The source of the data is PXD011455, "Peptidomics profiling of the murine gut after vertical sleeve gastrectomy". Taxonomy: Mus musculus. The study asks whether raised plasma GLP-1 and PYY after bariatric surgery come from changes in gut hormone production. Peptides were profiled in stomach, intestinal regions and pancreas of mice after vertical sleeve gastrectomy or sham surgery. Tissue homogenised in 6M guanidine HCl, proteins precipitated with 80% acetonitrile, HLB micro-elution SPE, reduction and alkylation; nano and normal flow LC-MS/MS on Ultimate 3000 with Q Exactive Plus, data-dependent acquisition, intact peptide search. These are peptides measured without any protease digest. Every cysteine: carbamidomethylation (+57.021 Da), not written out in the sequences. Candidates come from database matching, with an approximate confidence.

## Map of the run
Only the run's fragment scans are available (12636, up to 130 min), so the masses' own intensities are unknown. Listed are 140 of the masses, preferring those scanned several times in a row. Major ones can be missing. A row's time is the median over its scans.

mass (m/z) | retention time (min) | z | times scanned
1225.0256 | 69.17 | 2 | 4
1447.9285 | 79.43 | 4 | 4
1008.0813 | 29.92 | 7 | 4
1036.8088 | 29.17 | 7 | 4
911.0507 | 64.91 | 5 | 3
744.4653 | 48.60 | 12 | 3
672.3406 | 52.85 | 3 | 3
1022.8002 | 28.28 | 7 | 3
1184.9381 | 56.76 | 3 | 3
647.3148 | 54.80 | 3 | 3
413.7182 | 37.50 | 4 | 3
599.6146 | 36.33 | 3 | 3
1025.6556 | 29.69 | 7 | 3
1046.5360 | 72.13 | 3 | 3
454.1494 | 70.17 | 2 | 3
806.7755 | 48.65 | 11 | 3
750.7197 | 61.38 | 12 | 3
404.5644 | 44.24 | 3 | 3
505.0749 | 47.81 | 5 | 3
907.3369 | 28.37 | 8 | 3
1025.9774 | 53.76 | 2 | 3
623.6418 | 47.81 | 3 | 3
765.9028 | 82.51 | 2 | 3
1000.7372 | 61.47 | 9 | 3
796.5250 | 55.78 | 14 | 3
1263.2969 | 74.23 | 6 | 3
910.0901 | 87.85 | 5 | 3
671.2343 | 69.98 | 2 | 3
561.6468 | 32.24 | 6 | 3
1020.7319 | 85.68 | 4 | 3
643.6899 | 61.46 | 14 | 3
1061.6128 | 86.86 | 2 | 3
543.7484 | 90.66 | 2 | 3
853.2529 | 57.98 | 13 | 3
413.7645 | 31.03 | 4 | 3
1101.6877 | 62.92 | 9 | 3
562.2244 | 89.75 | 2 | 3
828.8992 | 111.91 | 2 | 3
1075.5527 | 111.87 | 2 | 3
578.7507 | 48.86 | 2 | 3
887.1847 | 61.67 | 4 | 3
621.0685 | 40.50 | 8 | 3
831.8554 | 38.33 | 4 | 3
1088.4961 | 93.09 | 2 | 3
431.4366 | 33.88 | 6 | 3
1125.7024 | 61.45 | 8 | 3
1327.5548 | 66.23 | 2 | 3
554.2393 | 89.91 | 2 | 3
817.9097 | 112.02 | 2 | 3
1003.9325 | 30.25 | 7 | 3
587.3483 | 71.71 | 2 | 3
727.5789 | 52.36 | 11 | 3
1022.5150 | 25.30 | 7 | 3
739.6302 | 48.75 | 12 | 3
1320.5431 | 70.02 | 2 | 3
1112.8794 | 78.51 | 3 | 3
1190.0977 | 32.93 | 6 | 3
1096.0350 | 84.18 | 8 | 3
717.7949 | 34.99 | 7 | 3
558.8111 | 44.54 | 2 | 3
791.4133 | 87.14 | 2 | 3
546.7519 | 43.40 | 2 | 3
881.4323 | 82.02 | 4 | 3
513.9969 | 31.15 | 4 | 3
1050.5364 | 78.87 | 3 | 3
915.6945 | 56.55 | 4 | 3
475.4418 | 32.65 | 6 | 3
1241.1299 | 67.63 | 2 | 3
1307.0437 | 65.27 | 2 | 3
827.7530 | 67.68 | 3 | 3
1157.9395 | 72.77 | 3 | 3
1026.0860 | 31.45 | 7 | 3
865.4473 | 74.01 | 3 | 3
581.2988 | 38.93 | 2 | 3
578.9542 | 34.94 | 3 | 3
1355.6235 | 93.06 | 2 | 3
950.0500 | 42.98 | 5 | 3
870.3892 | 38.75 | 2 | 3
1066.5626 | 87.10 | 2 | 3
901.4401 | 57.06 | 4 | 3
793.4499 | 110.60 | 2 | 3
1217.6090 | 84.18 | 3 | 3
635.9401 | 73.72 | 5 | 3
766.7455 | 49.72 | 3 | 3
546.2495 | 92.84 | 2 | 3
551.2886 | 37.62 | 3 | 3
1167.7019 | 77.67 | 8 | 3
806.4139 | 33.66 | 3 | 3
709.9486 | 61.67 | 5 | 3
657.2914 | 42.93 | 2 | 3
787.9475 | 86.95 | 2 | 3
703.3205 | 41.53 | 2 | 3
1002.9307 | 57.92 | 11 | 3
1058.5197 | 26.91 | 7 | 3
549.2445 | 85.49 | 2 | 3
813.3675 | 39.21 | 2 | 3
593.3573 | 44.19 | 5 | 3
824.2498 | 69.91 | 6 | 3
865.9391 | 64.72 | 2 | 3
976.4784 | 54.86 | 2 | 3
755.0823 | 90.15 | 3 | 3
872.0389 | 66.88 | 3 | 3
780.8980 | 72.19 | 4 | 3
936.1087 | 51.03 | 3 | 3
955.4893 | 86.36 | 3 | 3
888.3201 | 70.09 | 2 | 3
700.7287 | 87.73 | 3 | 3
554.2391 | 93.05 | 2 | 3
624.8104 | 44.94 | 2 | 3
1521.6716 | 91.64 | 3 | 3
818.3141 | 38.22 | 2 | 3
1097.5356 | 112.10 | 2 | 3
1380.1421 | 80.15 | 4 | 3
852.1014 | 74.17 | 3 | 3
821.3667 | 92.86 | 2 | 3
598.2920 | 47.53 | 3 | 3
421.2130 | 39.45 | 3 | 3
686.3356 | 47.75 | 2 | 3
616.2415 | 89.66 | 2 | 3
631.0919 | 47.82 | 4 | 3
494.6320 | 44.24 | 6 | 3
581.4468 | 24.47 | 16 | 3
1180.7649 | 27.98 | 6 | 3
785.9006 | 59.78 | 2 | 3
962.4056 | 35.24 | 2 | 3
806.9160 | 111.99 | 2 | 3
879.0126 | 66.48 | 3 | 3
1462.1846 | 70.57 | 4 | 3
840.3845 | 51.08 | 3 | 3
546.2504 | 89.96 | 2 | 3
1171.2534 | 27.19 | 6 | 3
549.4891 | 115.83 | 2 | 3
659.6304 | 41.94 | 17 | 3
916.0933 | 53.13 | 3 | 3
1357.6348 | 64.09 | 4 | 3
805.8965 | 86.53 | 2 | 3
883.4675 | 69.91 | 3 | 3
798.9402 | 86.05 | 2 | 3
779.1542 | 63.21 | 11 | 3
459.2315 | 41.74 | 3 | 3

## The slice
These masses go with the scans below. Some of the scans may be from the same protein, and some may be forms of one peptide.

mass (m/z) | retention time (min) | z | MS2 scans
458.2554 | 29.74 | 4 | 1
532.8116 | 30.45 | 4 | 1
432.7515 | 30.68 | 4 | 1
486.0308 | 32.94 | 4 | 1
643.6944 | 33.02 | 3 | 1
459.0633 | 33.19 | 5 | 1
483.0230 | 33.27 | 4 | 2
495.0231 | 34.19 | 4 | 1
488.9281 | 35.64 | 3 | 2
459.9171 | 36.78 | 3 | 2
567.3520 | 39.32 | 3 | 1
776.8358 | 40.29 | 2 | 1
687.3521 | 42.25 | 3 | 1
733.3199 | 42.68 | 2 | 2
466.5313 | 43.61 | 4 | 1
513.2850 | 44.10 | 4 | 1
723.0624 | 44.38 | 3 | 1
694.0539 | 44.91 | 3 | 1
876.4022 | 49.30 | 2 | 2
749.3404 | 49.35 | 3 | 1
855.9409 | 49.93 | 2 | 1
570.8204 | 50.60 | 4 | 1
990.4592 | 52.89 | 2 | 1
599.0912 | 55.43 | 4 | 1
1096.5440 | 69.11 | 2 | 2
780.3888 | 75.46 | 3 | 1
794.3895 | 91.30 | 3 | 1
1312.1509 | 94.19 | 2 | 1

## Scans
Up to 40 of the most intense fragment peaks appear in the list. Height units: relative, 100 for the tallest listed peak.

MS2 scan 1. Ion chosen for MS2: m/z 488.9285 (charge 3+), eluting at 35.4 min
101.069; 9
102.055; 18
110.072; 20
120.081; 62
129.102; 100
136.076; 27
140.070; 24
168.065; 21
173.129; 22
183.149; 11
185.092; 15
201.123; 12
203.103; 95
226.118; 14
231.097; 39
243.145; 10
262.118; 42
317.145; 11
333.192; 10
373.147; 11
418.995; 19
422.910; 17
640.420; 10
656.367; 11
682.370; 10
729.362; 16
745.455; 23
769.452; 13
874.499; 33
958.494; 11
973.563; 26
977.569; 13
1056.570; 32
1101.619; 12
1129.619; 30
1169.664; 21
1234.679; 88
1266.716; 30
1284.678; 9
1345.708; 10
Top hit: TEGGFVEGVNKKLS
Reliability: 90%
Annotated peaks:
203.10  a2
1234.68  y12
120.08  imm(F)
262.12  int(GGF)
231.10  b2
874.50  y8
973.56  y9
745.46  y7
102.06  imm(E)
201.12  y2-H2O
682.37  y13++
1345.71  y13-H2O

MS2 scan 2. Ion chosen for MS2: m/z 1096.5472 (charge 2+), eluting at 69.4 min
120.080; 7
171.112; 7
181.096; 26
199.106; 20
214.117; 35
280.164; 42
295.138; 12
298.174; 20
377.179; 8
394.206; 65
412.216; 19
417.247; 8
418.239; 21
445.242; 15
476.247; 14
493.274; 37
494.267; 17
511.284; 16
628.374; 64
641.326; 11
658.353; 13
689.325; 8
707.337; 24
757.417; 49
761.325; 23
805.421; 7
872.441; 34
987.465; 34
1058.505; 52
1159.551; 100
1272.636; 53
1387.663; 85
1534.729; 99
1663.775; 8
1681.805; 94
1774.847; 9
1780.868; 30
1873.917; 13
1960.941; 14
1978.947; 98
Top hit: VNPTVFFDITADDEPLGRVS
Reliability: 99%
Annotated peaks:
1159.55  y11
1534.73  y14
1978.95  y18
1681.81  y15
1387.66  y13
394.21  b4-H2O
628.37  y6
1272.64  y12
1058.51  y10
757.42  y7
280.16  int(PTV-H2O)
493.27  b5-H2O
214.12  b2
987.47  y9
872.44  y8
1780.87  y16
181.10  int(PT-H2O)
707.34  int(PTVFFD)
418.24  y4
298.17  int(PTV)
199.11  int(PT)
412.22  b4
511.28  b5
445.24  int(PTVF)
1960.94  y18-H2O
658.35  b6
641.33  b6-NH3
1774.85  b16
1663.78  y15-H2O
171.11  int(LG)
805.42  b7
120.08  imm(F)

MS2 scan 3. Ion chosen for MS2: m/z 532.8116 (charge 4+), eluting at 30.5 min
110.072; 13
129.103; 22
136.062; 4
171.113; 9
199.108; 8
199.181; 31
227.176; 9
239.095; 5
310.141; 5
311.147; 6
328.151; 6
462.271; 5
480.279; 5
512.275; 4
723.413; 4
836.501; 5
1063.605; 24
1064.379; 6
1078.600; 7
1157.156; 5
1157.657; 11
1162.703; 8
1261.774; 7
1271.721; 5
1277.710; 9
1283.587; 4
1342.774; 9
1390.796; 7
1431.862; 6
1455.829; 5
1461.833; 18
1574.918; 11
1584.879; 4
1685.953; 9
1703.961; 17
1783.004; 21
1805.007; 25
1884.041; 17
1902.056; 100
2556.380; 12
Top hit: LIPTEIALAQHKAHAKSAKT
Reliability: 90%
Annotated peaks:
1902.06  y18
199.18  a2
1805.01  y17
1461.83  y14
1884.04  y18-H2O
1703.96  y16
110.07  imm(H)
1574.92  y15
171.11  int(PT-CO)
1277.71  y12
1685.95  y16-H2O
227.18  b2
199.11  int(PT)
1390.80  y13
328.15  int(PTE)
462.27  y9-H2O++
310.14  int(PTE-H2O)
512.28  int(PTEIA)

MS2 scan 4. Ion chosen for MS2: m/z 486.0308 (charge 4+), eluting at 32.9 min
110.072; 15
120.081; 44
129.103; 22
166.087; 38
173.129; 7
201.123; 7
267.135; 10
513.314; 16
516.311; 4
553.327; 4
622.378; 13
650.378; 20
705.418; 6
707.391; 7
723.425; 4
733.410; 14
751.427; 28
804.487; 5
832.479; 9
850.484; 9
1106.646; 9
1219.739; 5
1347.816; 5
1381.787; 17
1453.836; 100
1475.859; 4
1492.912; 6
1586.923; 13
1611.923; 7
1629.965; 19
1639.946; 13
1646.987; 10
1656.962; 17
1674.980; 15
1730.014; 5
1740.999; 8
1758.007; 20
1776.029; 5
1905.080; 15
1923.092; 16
Top hit: RLVSGHTVAKGLKGAQATF
Reliability: 99%
Annotated peaks:
120.08  imm(F)
166.09  y1
751.43  b7
650.38  b6
1758.01  b18-H2O
1656.96  b17-H2O
513.31  b5
110.07  imm(H)
1674.98  b17
733.41  b7-H2O
1586.92  b16-NH3
622.38  a6
1646.99  a17
267.14  y2
1106.65  b11
850.48  b8
832.48  b8-H2O
201.12  int(TV)
173.13  int(TV-CO)
1776.03  b18
1219.74  b12
1347.82  b13
516.31  b10-H2O++
723.43  a7
1475.86  b15

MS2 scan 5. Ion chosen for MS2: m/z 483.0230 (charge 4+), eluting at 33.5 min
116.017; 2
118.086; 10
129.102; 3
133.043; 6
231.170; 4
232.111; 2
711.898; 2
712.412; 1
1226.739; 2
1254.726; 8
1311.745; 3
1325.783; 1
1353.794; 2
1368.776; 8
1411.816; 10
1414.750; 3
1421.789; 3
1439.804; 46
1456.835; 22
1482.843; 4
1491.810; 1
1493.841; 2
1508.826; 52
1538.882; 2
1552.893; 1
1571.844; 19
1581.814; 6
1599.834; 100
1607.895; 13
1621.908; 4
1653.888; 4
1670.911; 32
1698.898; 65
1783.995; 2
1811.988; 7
Top hit: SRRAEEKIKGVGGACVLV
Reliability: 90%
Annotated peaks:
1599.83  b15
1698.90  b16
1439.80  b14
1670.91  a16
1571.84  a15
118.09  y1
1411.82  a14
1254.73  b11
1368.78  b13
1811.99  b17
133.04  imm(C(cam))
1581.81  b15-H2O
231.17  y2
1311.75  b12
1421.79  b14-H2O
1784.00  a17
1226.74  a11
711.90  b14-NH3++

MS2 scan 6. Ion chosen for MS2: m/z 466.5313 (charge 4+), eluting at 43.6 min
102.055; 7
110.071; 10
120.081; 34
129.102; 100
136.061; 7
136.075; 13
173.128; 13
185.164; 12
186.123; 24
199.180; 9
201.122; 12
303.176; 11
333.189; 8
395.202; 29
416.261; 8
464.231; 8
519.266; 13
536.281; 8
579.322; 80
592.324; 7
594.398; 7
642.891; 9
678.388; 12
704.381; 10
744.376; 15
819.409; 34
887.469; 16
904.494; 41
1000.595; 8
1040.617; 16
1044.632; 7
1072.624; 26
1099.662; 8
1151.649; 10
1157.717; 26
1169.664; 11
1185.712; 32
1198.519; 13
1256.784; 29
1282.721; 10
Top hit: GKFMKPGKVVLVLAGRY
Reliability: 99%
Annotated peaks:
579.32  y5
120.08  imm(F)
1185.71  b11
395.20  y3
1157.72  a11
1072.62  b10
186.12  b2
136.08  imm(Y)
678.39  y6
642.89  b12++
464.23  b4
333.19  b3
1044.63  a10
594.40  int(PGKVVL)
592.32  b5

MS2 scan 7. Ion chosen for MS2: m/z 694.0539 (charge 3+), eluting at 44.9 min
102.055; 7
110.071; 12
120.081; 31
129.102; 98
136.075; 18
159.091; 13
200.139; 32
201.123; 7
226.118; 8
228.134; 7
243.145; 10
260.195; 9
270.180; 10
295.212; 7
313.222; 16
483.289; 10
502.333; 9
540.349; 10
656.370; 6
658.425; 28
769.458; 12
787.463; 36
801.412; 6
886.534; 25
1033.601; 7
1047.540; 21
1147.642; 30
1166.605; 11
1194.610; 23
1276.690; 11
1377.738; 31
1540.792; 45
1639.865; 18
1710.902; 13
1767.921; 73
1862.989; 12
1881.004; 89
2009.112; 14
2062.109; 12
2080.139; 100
Top hit: AKLGAVYTEGGFVEGVNKKL
Reliability: 99%
Annotated peaks:
2080.14  precursor
1881.00  y18
1767.92  y17
1540.79  y14
787.46  y7
200.14  b2
120.08  imm(F)
1377.74  y13
1147.64  y11
658.43  y6
886.53  y8
1194.61  b12
1047.54  b11
136.08  imm(Y)
1639.87  y15
313.22  b3
2009.11  y19
1710.90  y16
1862.99  y18-H2O
769.46  y7-H2O
1276.69  y12
540.35  b6
243.15  int(NK)
260.20  y2
502.33  y4
102.06  imm(E)
295.21  b3-H2O
228.13  int(GAV)
1033.60  y9

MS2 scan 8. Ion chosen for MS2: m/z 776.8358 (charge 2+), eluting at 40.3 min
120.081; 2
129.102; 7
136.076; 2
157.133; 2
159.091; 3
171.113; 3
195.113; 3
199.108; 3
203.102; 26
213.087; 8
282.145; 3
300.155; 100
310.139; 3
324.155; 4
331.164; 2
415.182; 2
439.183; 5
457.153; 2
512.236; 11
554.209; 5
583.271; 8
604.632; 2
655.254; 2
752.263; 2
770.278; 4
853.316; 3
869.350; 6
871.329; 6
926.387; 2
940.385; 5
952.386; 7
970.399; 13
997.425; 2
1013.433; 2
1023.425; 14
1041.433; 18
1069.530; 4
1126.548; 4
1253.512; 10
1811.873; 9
Top hit: TPPEDDSEVAPDPPS
Reliability: 99%
Annotated peaks:
300.16  y3
203.10  y2
1041.43  b10
1023.43  b10-H2O
970.40  b9
512.24  y5
1253.51  b12
213.09  int(PD)
583.27  y6
952.39  b9-H2O
871.33  b8
554.21  int(PPEDD)
439.18  int(PPED)
324.16  int(PPE)
171.11  a2
310.14  int(PDP)
853.32  b8-H2O
199.11  b2
282.15  y3-H2O
195.11  int(PP)
655.25  b6
1013.43  y10
415.18  y4
457.15  int(PEDD)

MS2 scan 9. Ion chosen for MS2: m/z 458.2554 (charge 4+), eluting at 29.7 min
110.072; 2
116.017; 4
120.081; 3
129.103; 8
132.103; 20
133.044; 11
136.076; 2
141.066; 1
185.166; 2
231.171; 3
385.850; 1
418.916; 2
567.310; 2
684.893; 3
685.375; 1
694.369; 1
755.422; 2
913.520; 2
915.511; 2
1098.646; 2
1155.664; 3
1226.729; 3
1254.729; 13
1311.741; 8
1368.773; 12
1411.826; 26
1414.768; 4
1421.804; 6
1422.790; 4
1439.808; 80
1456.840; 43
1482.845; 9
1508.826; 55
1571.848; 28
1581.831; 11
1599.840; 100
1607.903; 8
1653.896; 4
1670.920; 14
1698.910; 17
Against scan 5, the neutral mass is about 99.07 Da lighter. Recurring here: that scan's b11, b12, b13, b14, b15 and b16. Moved by the same mass: scan 5's y2 to 132.10 (y1 here).
Top hit: SRRAEEKIKGVGGACVL
Reliability: 99%
Annotated peaks:
1599.84  b15
1439.81  b14
1571.85  a15
132.10  y1
1698.91  b16
1670.92  a16
1254.73  b11
1368.77  b13
1581.83  b15-H2O
133.04  imm(C(cam))
1311.74  b12
1421.80  b14-H2O
1422.79  b14-NH3
1155.66  b10
1226.73  a11
684.89  b13++
231.17  y2
915.51  precursor++
1098.65  b9
418.92  b11+++

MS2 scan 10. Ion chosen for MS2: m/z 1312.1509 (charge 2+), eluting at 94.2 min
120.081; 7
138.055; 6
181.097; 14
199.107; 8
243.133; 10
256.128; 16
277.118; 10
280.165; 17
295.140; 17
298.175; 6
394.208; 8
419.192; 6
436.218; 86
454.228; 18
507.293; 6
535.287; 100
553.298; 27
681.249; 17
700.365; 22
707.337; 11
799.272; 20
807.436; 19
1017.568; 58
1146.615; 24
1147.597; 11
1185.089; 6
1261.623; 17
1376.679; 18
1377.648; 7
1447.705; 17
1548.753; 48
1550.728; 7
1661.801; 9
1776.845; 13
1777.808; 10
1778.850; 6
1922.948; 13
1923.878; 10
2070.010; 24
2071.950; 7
Top hit: [Acetyl]-VNPTVFFDITADDEPLGRVSFEL
Reliability: 99%
Annotated peaks:
535.29  b5-H2O
436.22  b4-H2O
1017.57  y9
1548.75  y14
553.30  b5
1146.62  y10
700.37  b6
807.44  y7
1376.68  y12
454.23  b4
1447.71  y13
280.17  int(PTV-H2O)
256.13  b2
181.10  int(PT-H2O)
1776.85  y16
707.34  int(PTVFFD)
243.13  y2-H2O
277.12  int(FE)
199.11  int(PT)
120.08  imm(F)
298.18  int(PTV)

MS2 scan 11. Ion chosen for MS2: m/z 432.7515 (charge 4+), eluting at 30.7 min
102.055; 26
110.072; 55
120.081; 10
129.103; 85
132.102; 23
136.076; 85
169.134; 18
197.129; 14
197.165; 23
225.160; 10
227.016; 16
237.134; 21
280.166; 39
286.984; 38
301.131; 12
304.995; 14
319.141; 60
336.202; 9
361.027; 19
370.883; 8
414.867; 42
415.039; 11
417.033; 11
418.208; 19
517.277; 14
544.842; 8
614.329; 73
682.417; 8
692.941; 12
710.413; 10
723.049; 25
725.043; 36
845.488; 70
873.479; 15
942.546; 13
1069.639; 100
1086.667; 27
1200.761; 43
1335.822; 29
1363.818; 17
Top hit: KLPVKKQEYPVVHY
Reliability: 90%
Annotated peaks:
136.08  imm(Y)
614.33  y5
319.14  y2
110.07  imm(H)
102.06  imm(E)
418.21  y3
517.28  y4
301.13  y2-H2O
225.16  b2-NH3
336.20  int(VVH)

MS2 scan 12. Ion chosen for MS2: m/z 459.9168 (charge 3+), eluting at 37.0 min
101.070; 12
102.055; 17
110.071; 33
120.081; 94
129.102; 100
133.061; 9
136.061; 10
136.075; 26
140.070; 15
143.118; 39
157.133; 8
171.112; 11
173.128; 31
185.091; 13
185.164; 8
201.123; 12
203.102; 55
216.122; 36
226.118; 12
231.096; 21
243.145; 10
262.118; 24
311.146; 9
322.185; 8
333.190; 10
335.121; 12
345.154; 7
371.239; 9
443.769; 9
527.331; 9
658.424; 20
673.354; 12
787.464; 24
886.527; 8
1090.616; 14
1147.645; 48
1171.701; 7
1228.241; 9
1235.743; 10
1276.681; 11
Against scan 1, the neutral mass is about 87.04 Da lighter. Recurring here: scan 1's b2. Moved by the same mass: scan 1's y7 to 658.42 (y6 here), y8 to 787.46 (y7 here), y9 to 886.53 (y8 here), y12 to 1147.65 (y11 here).
Top hit: TEGGFVEGVNKKL
Reliability: 99%
Annotated peaks:
120.08  imm(F)
203.10  a2
1147.65  y11
787.46  y7
262.12  int(GGF)
231.10  b2
658.42  y6
102.06  imm(E)
1090.62  y10
1276.68  y12
371.24  int(NKK)
443.77  y8++
886.53  y8

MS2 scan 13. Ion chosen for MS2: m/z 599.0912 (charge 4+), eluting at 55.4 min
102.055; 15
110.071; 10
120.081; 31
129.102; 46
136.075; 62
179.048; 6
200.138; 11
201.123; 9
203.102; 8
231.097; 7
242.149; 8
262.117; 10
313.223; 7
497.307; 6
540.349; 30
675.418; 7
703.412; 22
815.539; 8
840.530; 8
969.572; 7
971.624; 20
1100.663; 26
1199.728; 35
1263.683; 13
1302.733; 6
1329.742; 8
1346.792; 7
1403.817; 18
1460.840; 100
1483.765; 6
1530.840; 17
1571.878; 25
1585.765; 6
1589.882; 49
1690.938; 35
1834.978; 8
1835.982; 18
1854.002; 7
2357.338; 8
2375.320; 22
Relative to scan 7, the neutral mass is about 313.20 Da heavier. Shared peaks include scan 7's b2, b3 and b6. Shifted by that mass: scan 7's y4 to 815.54 (y7 here), y6 to 971.62 (y9 here), y7 to 1100.66 (y10 here), y8 to 1199.73 (y11 here), y9 to 1346.79 (y12 here).
Top hit: AKLGAVYTEGGFVEGVNKKLSLL
Reliability: 98%
Annotated peaks:
1460.84  y14
136.08  imm(Y)
1589.88  y15
1690.94  y16
1199.73  y11
120.08  imm(F)
540.35  b6
1100.66  y10
1571.88  y15-H2O
703.41  b7
971.62  y9
1403.82  y13
1835.98  y17-H2O
102.06  imm(E)
200.14  b2
262.12  int(GGF)
201.12  int(LS)
242.15  int(LGA)
203.10  int(TE-CO)
815.54  y7
231.10  int(TE)
1346.79  y12
675.42  a7
1854.00  y17
313.22  b3

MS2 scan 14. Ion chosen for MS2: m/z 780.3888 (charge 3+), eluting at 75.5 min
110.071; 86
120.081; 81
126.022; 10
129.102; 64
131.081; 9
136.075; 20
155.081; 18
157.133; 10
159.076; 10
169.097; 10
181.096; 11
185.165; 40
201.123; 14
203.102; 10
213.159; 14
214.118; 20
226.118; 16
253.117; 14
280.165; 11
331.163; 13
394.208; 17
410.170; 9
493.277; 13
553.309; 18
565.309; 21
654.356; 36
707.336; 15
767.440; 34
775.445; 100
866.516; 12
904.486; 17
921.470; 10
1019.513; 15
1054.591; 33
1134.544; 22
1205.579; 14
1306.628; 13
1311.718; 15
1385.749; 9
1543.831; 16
Compared with scan 2, this peptide measures about 147.06 Da heavier. The peaks in common include scan 2's b2. Moved by the same mass: scan 2's y4 to 565.31 (y5 here), y6 to 775.45 (y7 here), y7 to 904.49 (y8 here), y8 to 1019.51 (y9 here), y9 to 1134.54 (y10 here).
Top hit: VNPTVFFDITADDEPLGRVSF
Reliability: 90%
Annotated peaks:
775.45  y7
120.08  imm(F)
1134.54  y10
565.31  y5
214.12  b2
394.21  b4-H2O
904.49  y8
1019.51  y9
707.34  int(PTVFFD)
253.12  y2
1205.58  y11
493.28  b5-H2O
1306.63  y12
410.17  int(FFD)

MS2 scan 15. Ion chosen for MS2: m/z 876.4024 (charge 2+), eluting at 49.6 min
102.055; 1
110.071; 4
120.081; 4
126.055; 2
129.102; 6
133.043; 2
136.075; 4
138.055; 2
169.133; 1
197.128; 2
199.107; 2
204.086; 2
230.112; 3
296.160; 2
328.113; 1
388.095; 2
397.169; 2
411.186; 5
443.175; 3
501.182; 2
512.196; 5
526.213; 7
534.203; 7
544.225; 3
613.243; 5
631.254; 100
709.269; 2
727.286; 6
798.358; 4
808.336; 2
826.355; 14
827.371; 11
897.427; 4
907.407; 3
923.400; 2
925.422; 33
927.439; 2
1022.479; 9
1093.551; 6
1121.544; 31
Top hit: PPSDDSQVVPVPPTDDS
Reliability: 99%
Annotated peaks:
631.25  y6
925.42  b9
1121.54  b11
826.36  b8
827.37  y8
1022.48  b10
534.20  y5
526.21  int(PPTDD)
1093.55  a11
727.29  b7
613.24  y6-H2O
512.20  b5
411.19  int(PPTD)
897.43  a9
798.36  a8
907.41  b9-H2O
397.17  b4
199.11  int(PT)
296.16  int(PPT)
197.13  int(VP)
709.27  b7-H2O
808.34  b8-H2O
169.13  int(VP-CO)

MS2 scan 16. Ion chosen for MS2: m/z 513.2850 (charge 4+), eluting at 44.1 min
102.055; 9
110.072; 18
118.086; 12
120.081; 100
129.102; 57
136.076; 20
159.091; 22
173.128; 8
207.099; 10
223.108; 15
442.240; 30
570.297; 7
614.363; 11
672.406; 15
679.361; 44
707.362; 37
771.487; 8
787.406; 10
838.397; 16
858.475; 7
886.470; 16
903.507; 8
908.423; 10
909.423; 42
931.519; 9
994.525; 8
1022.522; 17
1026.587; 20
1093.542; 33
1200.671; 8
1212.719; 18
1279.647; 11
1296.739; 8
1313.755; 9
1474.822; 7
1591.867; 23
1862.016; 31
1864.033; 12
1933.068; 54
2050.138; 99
Top hit: GLRDQHMAIAWVKRNIAA
Reliability: 99%
Annotated peaks:
679.36  a6
909.42  b8
707.36  b6
1093.54  b10
1862.02  y16-H2O
442.24  b4
1591.87  y14-NH3
159.09  imm(W)
1212.72  y11
110.07  imm(H)
1022.52  b9
838.40  b7
672.41  y6
1279.65  b11
931.52  y16-H2O++
994.53  a9
771.49  y7
570.30  b5

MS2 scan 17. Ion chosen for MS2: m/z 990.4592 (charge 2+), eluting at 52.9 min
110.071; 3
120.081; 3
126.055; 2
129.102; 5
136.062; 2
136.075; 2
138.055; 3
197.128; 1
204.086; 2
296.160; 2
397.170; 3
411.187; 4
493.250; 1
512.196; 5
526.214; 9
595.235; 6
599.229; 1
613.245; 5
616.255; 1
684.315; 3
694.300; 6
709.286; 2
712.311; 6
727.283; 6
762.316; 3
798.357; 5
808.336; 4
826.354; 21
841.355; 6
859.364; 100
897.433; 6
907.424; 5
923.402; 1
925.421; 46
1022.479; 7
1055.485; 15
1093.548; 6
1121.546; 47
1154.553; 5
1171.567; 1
Against scan 15, the neutral mass is about 228.11 Da heavier. Recurring here: that scan's b4, b5, b7, b8, b9, b10 and b11. Shifted by that mass: scan 15's y5 to 762.32 (y7 here), y6 to 859.36 (y8 here), y8 to 1055.49 (y10 here).
Top hit: PPSDDSQVVPVPPTDDSVE
Reliability: 99%
Annotated peaks:
859.36  y8
1121.55  b11
925.42  b9
826.35  b8
1055.49  y10
526.21  int(PPTDD)
1022.48  b10
897.43  a9
1093.55  a11
727.28  b7
841.36  y8-H2O
798.36  a8
1154.55  y11
512.20  b5
613.25  int(PPTDDS)
808.34  b8-H2O
411.19  int(PPTD)
397.17  b4
762.32  y7
296.16  int(PPT)
197.13  int(VP)
599.23  b6

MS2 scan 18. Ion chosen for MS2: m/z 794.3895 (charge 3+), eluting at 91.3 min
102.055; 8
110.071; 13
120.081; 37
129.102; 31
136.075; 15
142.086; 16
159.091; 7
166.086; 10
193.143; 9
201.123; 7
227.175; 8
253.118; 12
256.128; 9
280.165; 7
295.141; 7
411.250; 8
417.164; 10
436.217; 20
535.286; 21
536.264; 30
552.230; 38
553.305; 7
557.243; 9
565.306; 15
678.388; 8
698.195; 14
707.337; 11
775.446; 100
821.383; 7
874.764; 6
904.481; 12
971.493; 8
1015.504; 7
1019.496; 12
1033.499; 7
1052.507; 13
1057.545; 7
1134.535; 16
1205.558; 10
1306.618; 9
Compared with scan 14, the neutral mass is about 42.00 Da heavier. Recurring here: scan 14's y2, y5, y7, y8, y9, y10, y11 and y12. Moved by the same mass: scan 14's b2 to 256.13.
Top hit: [Acetyl]-VNPTVFFDITADDEPLGRVSF
Reliability: 90%
Annotated peaks:
775.45  y7
120.08  imm(F)
536.26  b5-NH3
535.29  b5-H2O
436.22  b4-H2O
142.09  b1
1134.54  y10
565.31  y5
1019.50  y9
904.48  y8
253.12  y2
707.34  int(PTVFFD)
1205.56  y11
166.09  y1
256.13  b2
1306.62  y12
678.39  y6
102.06  imm(E)
295.14  int(FF)
1015.50  b18++
553.31  b5
201.12  int(TV)
1057.55  b9-H2O

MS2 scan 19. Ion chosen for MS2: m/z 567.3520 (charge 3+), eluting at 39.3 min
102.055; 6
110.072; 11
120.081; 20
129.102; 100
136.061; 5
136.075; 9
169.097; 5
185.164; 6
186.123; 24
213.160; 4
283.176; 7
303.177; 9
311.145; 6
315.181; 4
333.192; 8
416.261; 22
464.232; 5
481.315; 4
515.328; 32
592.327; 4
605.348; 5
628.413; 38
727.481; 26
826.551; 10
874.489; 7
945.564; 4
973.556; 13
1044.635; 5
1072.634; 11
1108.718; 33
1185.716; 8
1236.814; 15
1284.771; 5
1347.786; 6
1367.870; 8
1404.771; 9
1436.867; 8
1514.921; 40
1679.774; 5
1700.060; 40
Compared with scan 6, this peptide measures about 163.06 Da lighter. Recurring here: scan 6's b2, b3, b4, b5, b10 and b11. Moved by the same mass: that scan's y5 to 416.26 (y4 here), y6 to 515.33 (y5 here).
Top hit: GKFMKPGKVVLVLAGR
Reliability: 99%
Annotated peaks:
1514.92  y14
628.41  y6
1108.72  y11
515.33  y5
727.48  y7
186.12  b2
416.26  y4
120.08  imm(F)
1236.81  y12
973.56  b9
1072.63  b10
826.55  y8
303.18  y3
1185.72  b11
333.19  b3
283.18  int(KPG)
874.49  b8
185.16  int(VL-CO)
1044.64  a10
169.10  b2-NH3
464.23  b4
213.16  int(VL)
945.56  a9
481.32  int(PGKVV)
315.18  b3-H2O
592.33  b5

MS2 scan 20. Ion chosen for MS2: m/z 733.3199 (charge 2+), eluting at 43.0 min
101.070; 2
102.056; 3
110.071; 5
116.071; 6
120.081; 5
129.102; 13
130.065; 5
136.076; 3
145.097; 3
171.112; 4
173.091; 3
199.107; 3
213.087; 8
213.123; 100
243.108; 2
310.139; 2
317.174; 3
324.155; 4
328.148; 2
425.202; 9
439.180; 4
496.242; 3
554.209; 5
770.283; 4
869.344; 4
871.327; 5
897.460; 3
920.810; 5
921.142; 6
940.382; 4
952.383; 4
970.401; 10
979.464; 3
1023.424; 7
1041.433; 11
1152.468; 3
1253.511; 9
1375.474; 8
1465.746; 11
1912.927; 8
Relative to scan 8, this peptide measures about 87.03 Da lighter. Recurring here: scan 8's b2, b8, b9, b10 and b12. Shifted by that mass: that scan's y2 to 116.07 (y1 here), y3 to 213.12 (y2 here), y4 to 328.15 (y3 here), y6 to 496.24 (y5 here).
Top hit: TPPEDDSEVAPDPP
Reliability: 99%
Annotated peaks:
213.12  y2
1041.43  b10
970.40  b9
425.20  b4
1253.51  b12
213.09  int(PD)
1023.42  b10-H2O
116.07  y1
871.33  b8
554.21  int(PPEDD)
952.38  b9-H2O
324.16  int(PPE)
439.18  int(PPED)
171.11  a2
496.24  y5
199.11  b2
102.06  imm(E)
1152.47  y11-H2O
328.15  y3
310.14  y3-H2O

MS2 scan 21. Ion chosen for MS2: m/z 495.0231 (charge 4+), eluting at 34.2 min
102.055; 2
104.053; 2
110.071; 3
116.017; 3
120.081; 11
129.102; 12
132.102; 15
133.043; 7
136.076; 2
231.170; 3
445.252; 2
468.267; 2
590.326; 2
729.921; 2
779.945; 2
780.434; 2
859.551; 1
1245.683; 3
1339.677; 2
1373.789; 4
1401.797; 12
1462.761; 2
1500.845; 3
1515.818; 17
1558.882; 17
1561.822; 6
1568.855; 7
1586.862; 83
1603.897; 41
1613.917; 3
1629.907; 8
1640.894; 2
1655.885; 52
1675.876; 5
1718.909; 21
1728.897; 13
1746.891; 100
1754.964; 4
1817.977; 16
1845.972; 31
Relative to scan 9, the neutral mass is about 147.07 Da heavier. The peaks in common include scan 9's y1 and y2. Moved by the same mass: scan 9's b11 to 1401.80 (b12 here), b13 to 1515.82 (b14 here), b14 to 1586.86 (b15 here), b15 to 1746.89 (b16 here), b16 to 1845.97 (b17 here).
Top hit: FSRRAEEKIKGVGGACVL
Reliability: 90%
Annotated peaks:
1746.89  b16
1586.86  b15
1845.97  b17
1718.91  a16
1558.88  a15
1515.82  b14
1817.98  a17
132.10  y1
1728.90  b16-H2O
1401.80  b12
120.08  imm(F)
133.04  imm(C(cam))
1568.86  b15-H2O
1373.79  a12
1245.68  b10
231.17  y2
102.06  imm(E)
729.92  b13++

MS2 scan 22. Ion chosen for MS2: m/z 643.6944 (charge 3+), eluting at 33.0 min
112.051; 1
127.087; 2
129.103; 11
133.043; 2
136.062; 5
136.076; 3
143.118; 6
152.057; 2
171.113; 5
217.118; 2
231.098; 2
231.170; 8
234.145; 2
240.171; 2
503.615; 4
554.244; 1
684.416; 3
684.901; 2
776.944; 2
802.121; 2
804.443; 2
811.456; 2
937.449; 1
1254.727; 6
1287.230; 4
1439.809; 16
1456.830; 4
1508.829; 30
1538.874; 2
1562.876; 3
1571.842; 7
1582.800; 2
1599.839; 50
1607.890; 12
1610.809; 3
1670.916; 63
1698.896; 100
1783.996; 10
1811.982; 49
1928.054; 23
The same neutral mass as scan 5, in a different charge state. The peaks in common include that scan's b11, b14, b15, b16, b17 and y2.
Top hit: SRRAEEKIKGVGGACVLV
Reliability: 90%
Annotated peaks:
1698.90  b16
1670.92  a16
1599.84  b15
1811.98  b17
1439.81  b14
1784.00  a17
231.17  y2
1571.84  a15
1254.73  b11
133.04  imm(C(cam))
1582.80  b15-NH3

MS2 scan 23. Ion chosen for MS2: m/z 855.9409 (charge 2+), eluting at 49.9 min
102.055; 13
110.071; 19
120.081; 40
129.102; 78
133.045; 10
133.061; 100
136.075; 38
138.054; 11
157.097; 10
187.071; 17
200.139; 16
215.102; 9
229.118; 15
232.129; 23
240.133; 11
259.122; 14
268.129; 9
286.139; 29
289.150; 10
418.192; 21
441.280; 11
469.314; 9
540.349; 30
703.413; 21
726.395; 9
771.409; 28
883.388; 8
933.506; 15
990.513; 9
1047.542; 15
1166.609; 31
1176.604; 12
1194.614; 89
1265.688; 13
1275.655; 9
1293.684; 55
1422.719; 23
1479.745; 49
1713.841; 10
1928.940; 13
Against scan 7, the neutral mass is about 369.27 Da lighter. Recurring here: that scan's b2, b6, b11 and b12. Moved by the same mass: scan 7's y4 to 133.06 (y1 here), y6 to 289.15 (y3 here), y7 to 418.19 (y4 here).
Top hit: AKLGAVYTEGGFVEGVN
Reliability: 98%
Annotated peaks:
133.06  y1
1194.61  b12
129.10  int(GV-CO)
1293.68  b13
1479.75  b15
120.08  imm(F)
136.08  imm(Y)
540.35  b6
286.14  int(VEG)
232.13  y2
1422.72  b14
418.19  y4
703.41  b7
187.07  int(EG)
200.14  b2
1047.54  b11
933.51  b9
229.12  int(VE)
1265.69  a13
102.06  imm(E)
1176.60  b12-H2O
441.28  b5
157.10  int(GV)
289.15  y3
268.13  int(VEG-H2O)
215.10  y2-NH3

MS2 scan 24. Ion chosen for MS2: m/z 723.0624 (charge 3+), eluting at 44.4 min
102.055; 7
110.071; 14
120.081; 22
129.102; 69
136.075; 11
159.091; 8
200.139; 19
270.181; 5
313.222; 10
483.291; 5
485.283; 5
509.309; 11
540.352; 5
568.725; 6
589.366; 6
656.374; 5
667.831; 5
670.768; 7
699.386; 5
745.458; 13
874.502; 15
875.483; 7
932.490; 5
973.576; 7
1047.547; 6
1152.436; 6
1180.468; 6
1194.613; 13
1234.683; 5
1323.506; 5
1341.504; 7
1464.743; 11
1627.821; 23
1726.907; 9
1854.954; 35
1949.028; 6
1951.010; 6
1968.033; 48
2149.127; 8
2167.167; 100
Relative to scan 7, the neutral mass is about 87.03 Da heavier. Recurring here: that scan's b2, b3, b6, b11 and b12. Moved by the same mass: scan 7's y4 to 589.37 (y5 here), y6 to 745.46 (y7 here), y7 to 874.50 (y8 here), y8 to 973.58 (y9 here), y11 to 1234.68 (y12 here).
Top hit: AKLGAVYTEGGFVEGVNKKLS
Reliability: 99%
Annotated peaks:
2167.17  precursor
1968.03  y19
1854.95  y18
1627.82  y15
120.08  imm(F)
200.14  b2
874.50  y8
1194.61  b12
745.46  y7
136.08  imm(Y)
1464.74  y14
313.22  b3
1726.91  y16
102.06  imm(E)
973.58  y9
1949.03  b19
1951.01  y19-NH3
1047.55  b11
589.37  y5
540.35  b6
699.39  y20+++
1234.68  y12

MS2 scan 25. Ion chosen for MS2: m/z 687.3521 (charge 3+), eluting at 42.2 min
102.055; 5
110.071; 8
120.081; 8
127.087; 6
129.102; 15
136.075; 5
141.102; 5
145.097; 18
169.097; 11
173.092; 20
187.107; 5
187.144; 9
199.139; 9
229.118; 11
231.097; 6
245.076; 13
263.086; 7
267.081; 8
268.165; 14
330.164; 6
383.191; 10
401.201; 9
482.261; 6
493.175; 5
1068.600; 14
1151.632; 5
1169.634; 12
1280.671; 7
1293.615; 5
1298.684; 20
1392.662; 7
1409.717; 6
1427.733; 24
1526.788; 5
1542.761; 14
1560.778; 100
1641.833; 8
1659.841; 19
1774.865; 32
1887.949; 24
Top hit: ATIDVPAVDKTKQTVTEED
Reliability: 90%
Annotated peaks:
1560.78  y14
1774.87  y16
1887.95  y17
173.09  b2
1659.84  y15
145.10  a2
268.17  b3-H2O
1542.76  y14-H2O
245.08  y2-H2O
229.12  int(ID)
169.10  int(PA)
383.19  b4-H2O
401.20  b4
1641.83  y15-H2O
263.09  y2
231.10  int(TE)
482.26  b5-H2O
330.16  int(TID)
102.06  imm(E)
1293.62  y11
493.18  y4
141.10  int(PA-CO)

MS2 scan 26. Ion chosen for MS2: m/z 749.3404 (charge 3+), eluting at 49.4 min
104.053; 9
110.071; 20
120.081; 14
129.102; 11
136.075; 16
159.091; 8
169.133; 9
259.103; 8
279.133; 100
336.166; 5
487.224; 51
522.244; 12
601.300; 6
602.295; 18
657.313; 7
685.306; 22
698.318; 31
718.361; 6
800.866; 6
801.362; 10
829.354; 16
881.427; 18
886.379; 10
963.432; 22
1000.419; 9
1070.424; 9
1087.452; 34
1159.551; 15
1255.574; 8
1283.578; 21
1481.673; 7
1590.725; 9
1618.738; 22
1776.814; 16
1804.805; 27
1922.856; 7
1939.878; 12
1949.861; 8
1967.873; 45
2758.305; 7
Top hit: ARSGDPNMGNSPVPTHWYPY
Reliability: 99%
Annotated peaks:
279.13  y2
487.22  b5
1967.87  b18
1087.45  b11
698.32  b7
1804.81  b17
963.43  y7
1618.74  b16
685.31  int(PTHWY)
1283.58  b13
110.07  imm(H)
136.08  imm(Y)
1776.81  a17
829.35  b8
1159.55  y9
1939.88  a18
522.24  int(PTHW)
886.38  b9
801.36  b16-NH3++
104.05  imm(M)
1000.42  b10
1070.42  b11-NH3
159.09  imm(W)
1949.86  b18-H2O
259.10  int(GNS)
1255.57  a13
1481.67  b15
718.36  int(PVPTHW)
800.87  b16-H2O++
336.17  int(PTH)

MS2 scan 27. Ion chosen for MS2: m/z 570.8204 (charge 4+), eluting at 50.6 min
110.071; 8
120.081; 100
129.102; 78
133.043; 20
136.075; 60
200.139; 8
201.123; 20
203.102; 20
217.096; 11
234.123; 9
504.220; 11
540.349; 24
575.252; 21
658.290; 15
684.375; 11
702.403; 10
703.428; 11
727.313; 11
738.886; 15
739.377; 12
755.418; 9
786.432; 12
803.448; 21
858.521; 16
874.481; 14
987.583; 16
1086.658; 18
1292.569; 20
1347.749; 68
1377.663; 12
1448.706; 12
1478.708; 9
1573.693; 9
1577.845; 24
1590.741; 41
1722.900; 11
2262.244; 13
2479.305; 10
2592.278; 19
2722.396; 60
Against scan 13, the neutral mass is about 113.08 Da lighter. Shared peaks include scan 13's b2 and b6. Shifted by that mass: that scan's y10 to 987.58 (y9 here), y11 to 1086.66 (y10 here), y14 to 1347.75 (y13 here), y16 to 1577.85 (y15 here).
Top hit: AKLGAVYTEGGFVEGVNKKLSL
Reliability: 90%
Annotated peaks:
120.08  imm(F)
1347.75  y13
136.08  imm(Y)
1577.85  y15
540.35  b6
201.12  y2-H2O
1086.66  y10
987.58  y9
1722.90  y16-H2O
200.14  b2

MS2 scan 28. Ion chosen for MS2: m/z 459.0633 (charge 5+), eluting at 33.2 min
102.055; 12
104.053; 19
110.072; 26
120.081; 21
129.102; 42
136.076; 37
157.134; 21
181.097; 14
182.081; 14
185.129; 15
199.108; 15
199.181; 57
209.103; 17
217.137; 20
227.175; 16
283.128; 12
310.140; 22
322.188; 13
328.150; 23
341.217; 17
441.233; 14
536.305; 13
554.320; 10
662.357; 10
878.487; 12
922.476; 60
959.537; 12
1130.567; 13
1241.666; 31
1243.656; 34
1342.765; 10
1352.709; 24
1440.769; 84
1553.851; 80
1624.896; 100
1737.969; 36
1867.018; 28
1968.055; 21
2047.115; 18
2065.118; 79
Compared with scan 3, this peptide measures about 163.06 Da heavier. Shared peaks include scan 3's b2. Shifted by that mass: that scan's y12 to 1440.77 (y13 here), y13 to 1553.85 (y14 here), y14 to 1624.90 (y15 here), y15 to 1737.97 (y16 here), y16 to 1867.02 (y17 here).
Top hit: LIPTEIALAQHKAHAKSAKTY
Reliability: 99%
Annotated peaks:
1624.90  y15
1440.77  y13
1553.85  y14
2065.12  y19
199.18  a2
136.08  imm(Y)
1737.97  y16
1241.67  y11
1867.02  y17
110.07  imm(H)
1352.71  y12-NH3
328.15  int(PTE)
310.14  int(PTE-H2O)
157.13  int(IA-CO)
1968.06  y18
2047.12  y19-H2O
209.10  int(AH)
227.18  b2
199.11  int(PT)
185.13  int(IA)
441.23  int(IPTE)
181.10  int(PT-H2O)
182.08  y1
536.31  b5-H2O
283.13  y2
102.06  imm(E)
554.32  b5

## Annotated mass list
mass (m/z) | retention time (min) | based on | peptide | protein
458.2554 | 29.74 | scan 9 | SRRAEEKIKGVGGACVL | Rpl27a
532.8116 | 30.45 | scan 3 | LIPTEIALAQHKAHAKSAKT | Cel
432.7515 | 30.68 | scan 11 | KLPVKKQEYPVVHY | Cel
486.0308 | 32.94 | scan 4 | RLVSGHTVAKGLKGAQATF | Cel
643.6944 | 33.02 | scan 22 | SRRAEEKIKGVGGACVLV | Rpl27a
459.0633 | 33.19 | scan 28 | LIPTEIALAQHKAHAKSAKTY | Cel
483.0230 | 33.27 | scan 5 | SRRAEEKIKGVGGACVLV | Rpl27a
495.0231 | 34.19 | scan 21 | FSRRAEEKIKGVGGACVL | Rpl27a
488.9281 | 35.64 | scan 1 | TEGGFVEGVNKKLS | Cel
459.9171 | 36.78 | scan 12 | TEGGFVEGVNKKL | Cel
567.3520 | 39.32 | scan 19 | GKFMKPGKVVLVLAGR | Rpl27
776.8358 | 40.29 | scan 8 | TPPEDDSEVAPDPPS | Cel
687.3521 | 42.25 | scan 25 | ATIDVPAVDKTKQTVTEED | Cel
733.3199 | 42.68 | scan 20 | TPPEDDSEVAPDPP | Cel
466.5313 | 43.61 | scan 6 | GKFMKPGKVVLVLAGRY | Rpl27
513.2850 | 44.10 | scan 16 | GLRDQHMAIAWVKRNIAA | Cel
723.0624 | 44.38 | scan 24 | AKLGAVYTEGGFVEGVNKKLS | Cel
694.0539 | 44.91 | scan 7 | AKLGAVYTEGGFVEGVNKKL | Cel
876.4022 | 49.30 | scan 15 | PPSDDSQVVPVPPTDDS | Cel
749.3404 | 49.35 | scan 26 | ARSGDPNMGNSPVPTHWYPY | Cel
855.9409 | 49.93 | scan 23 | AKLGAVYTEGGFVEGVN | Cel
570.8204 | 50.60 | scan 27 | AKLGAVYTEGGFVEGVNKKLSL | Cel
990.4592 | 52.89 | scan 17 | PPSDDSQVVPVPPTDDSVE | Cel
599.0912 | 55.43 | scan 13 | AKLGAVYTEGGFVEGVNKKLSLL | Cel
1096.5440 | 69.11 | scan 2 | VNPTVFFDITADDEPLGRVS | Ppia
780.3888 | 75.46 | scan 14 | VNPTVFFDITADDEPLGRVSF | Ppia
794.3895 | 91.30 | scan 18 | [Acetyl]-VNPTVFFDITADDEPLGRVSF | Ppia
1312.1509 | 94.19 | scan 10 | [Acetyl]-VNPTVFFDITADDEPLGRVSFEL | Ppia

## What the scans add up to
- Scans 1, 3, 4, 7, 8, 11, 12, 13, 15, 16, 17, 20, 23, 24, 25, 26, 27 and 28: 18 peptides of Bile salt-activated lipase (Cel, Q64285). These scans cover residues 21-43, 183-200, 291-304, 345-363, 366-384, 414-434, 492-511 and 560-590 of its 599 residues.
- Scans 2, 10, 14 and 18: 3 peptides of Peptidyl-prolyl cis-trans isomerase A (Ppia, P17742). These scans cover residues 2-24 of its 164 residues.
- Scans 5, 9, 21 and 22: 3 peptides of Large ribosomal subunit protein uL15 (Rpl27a, P14115). These scans cover residues 129-147 of its 148 residues.
- Scans 6 and 19: 2 peptides of Large ribosomal subunit protein eL27 (Rpl27, P61358). These scans cover residues 2-18 of its 136 residues.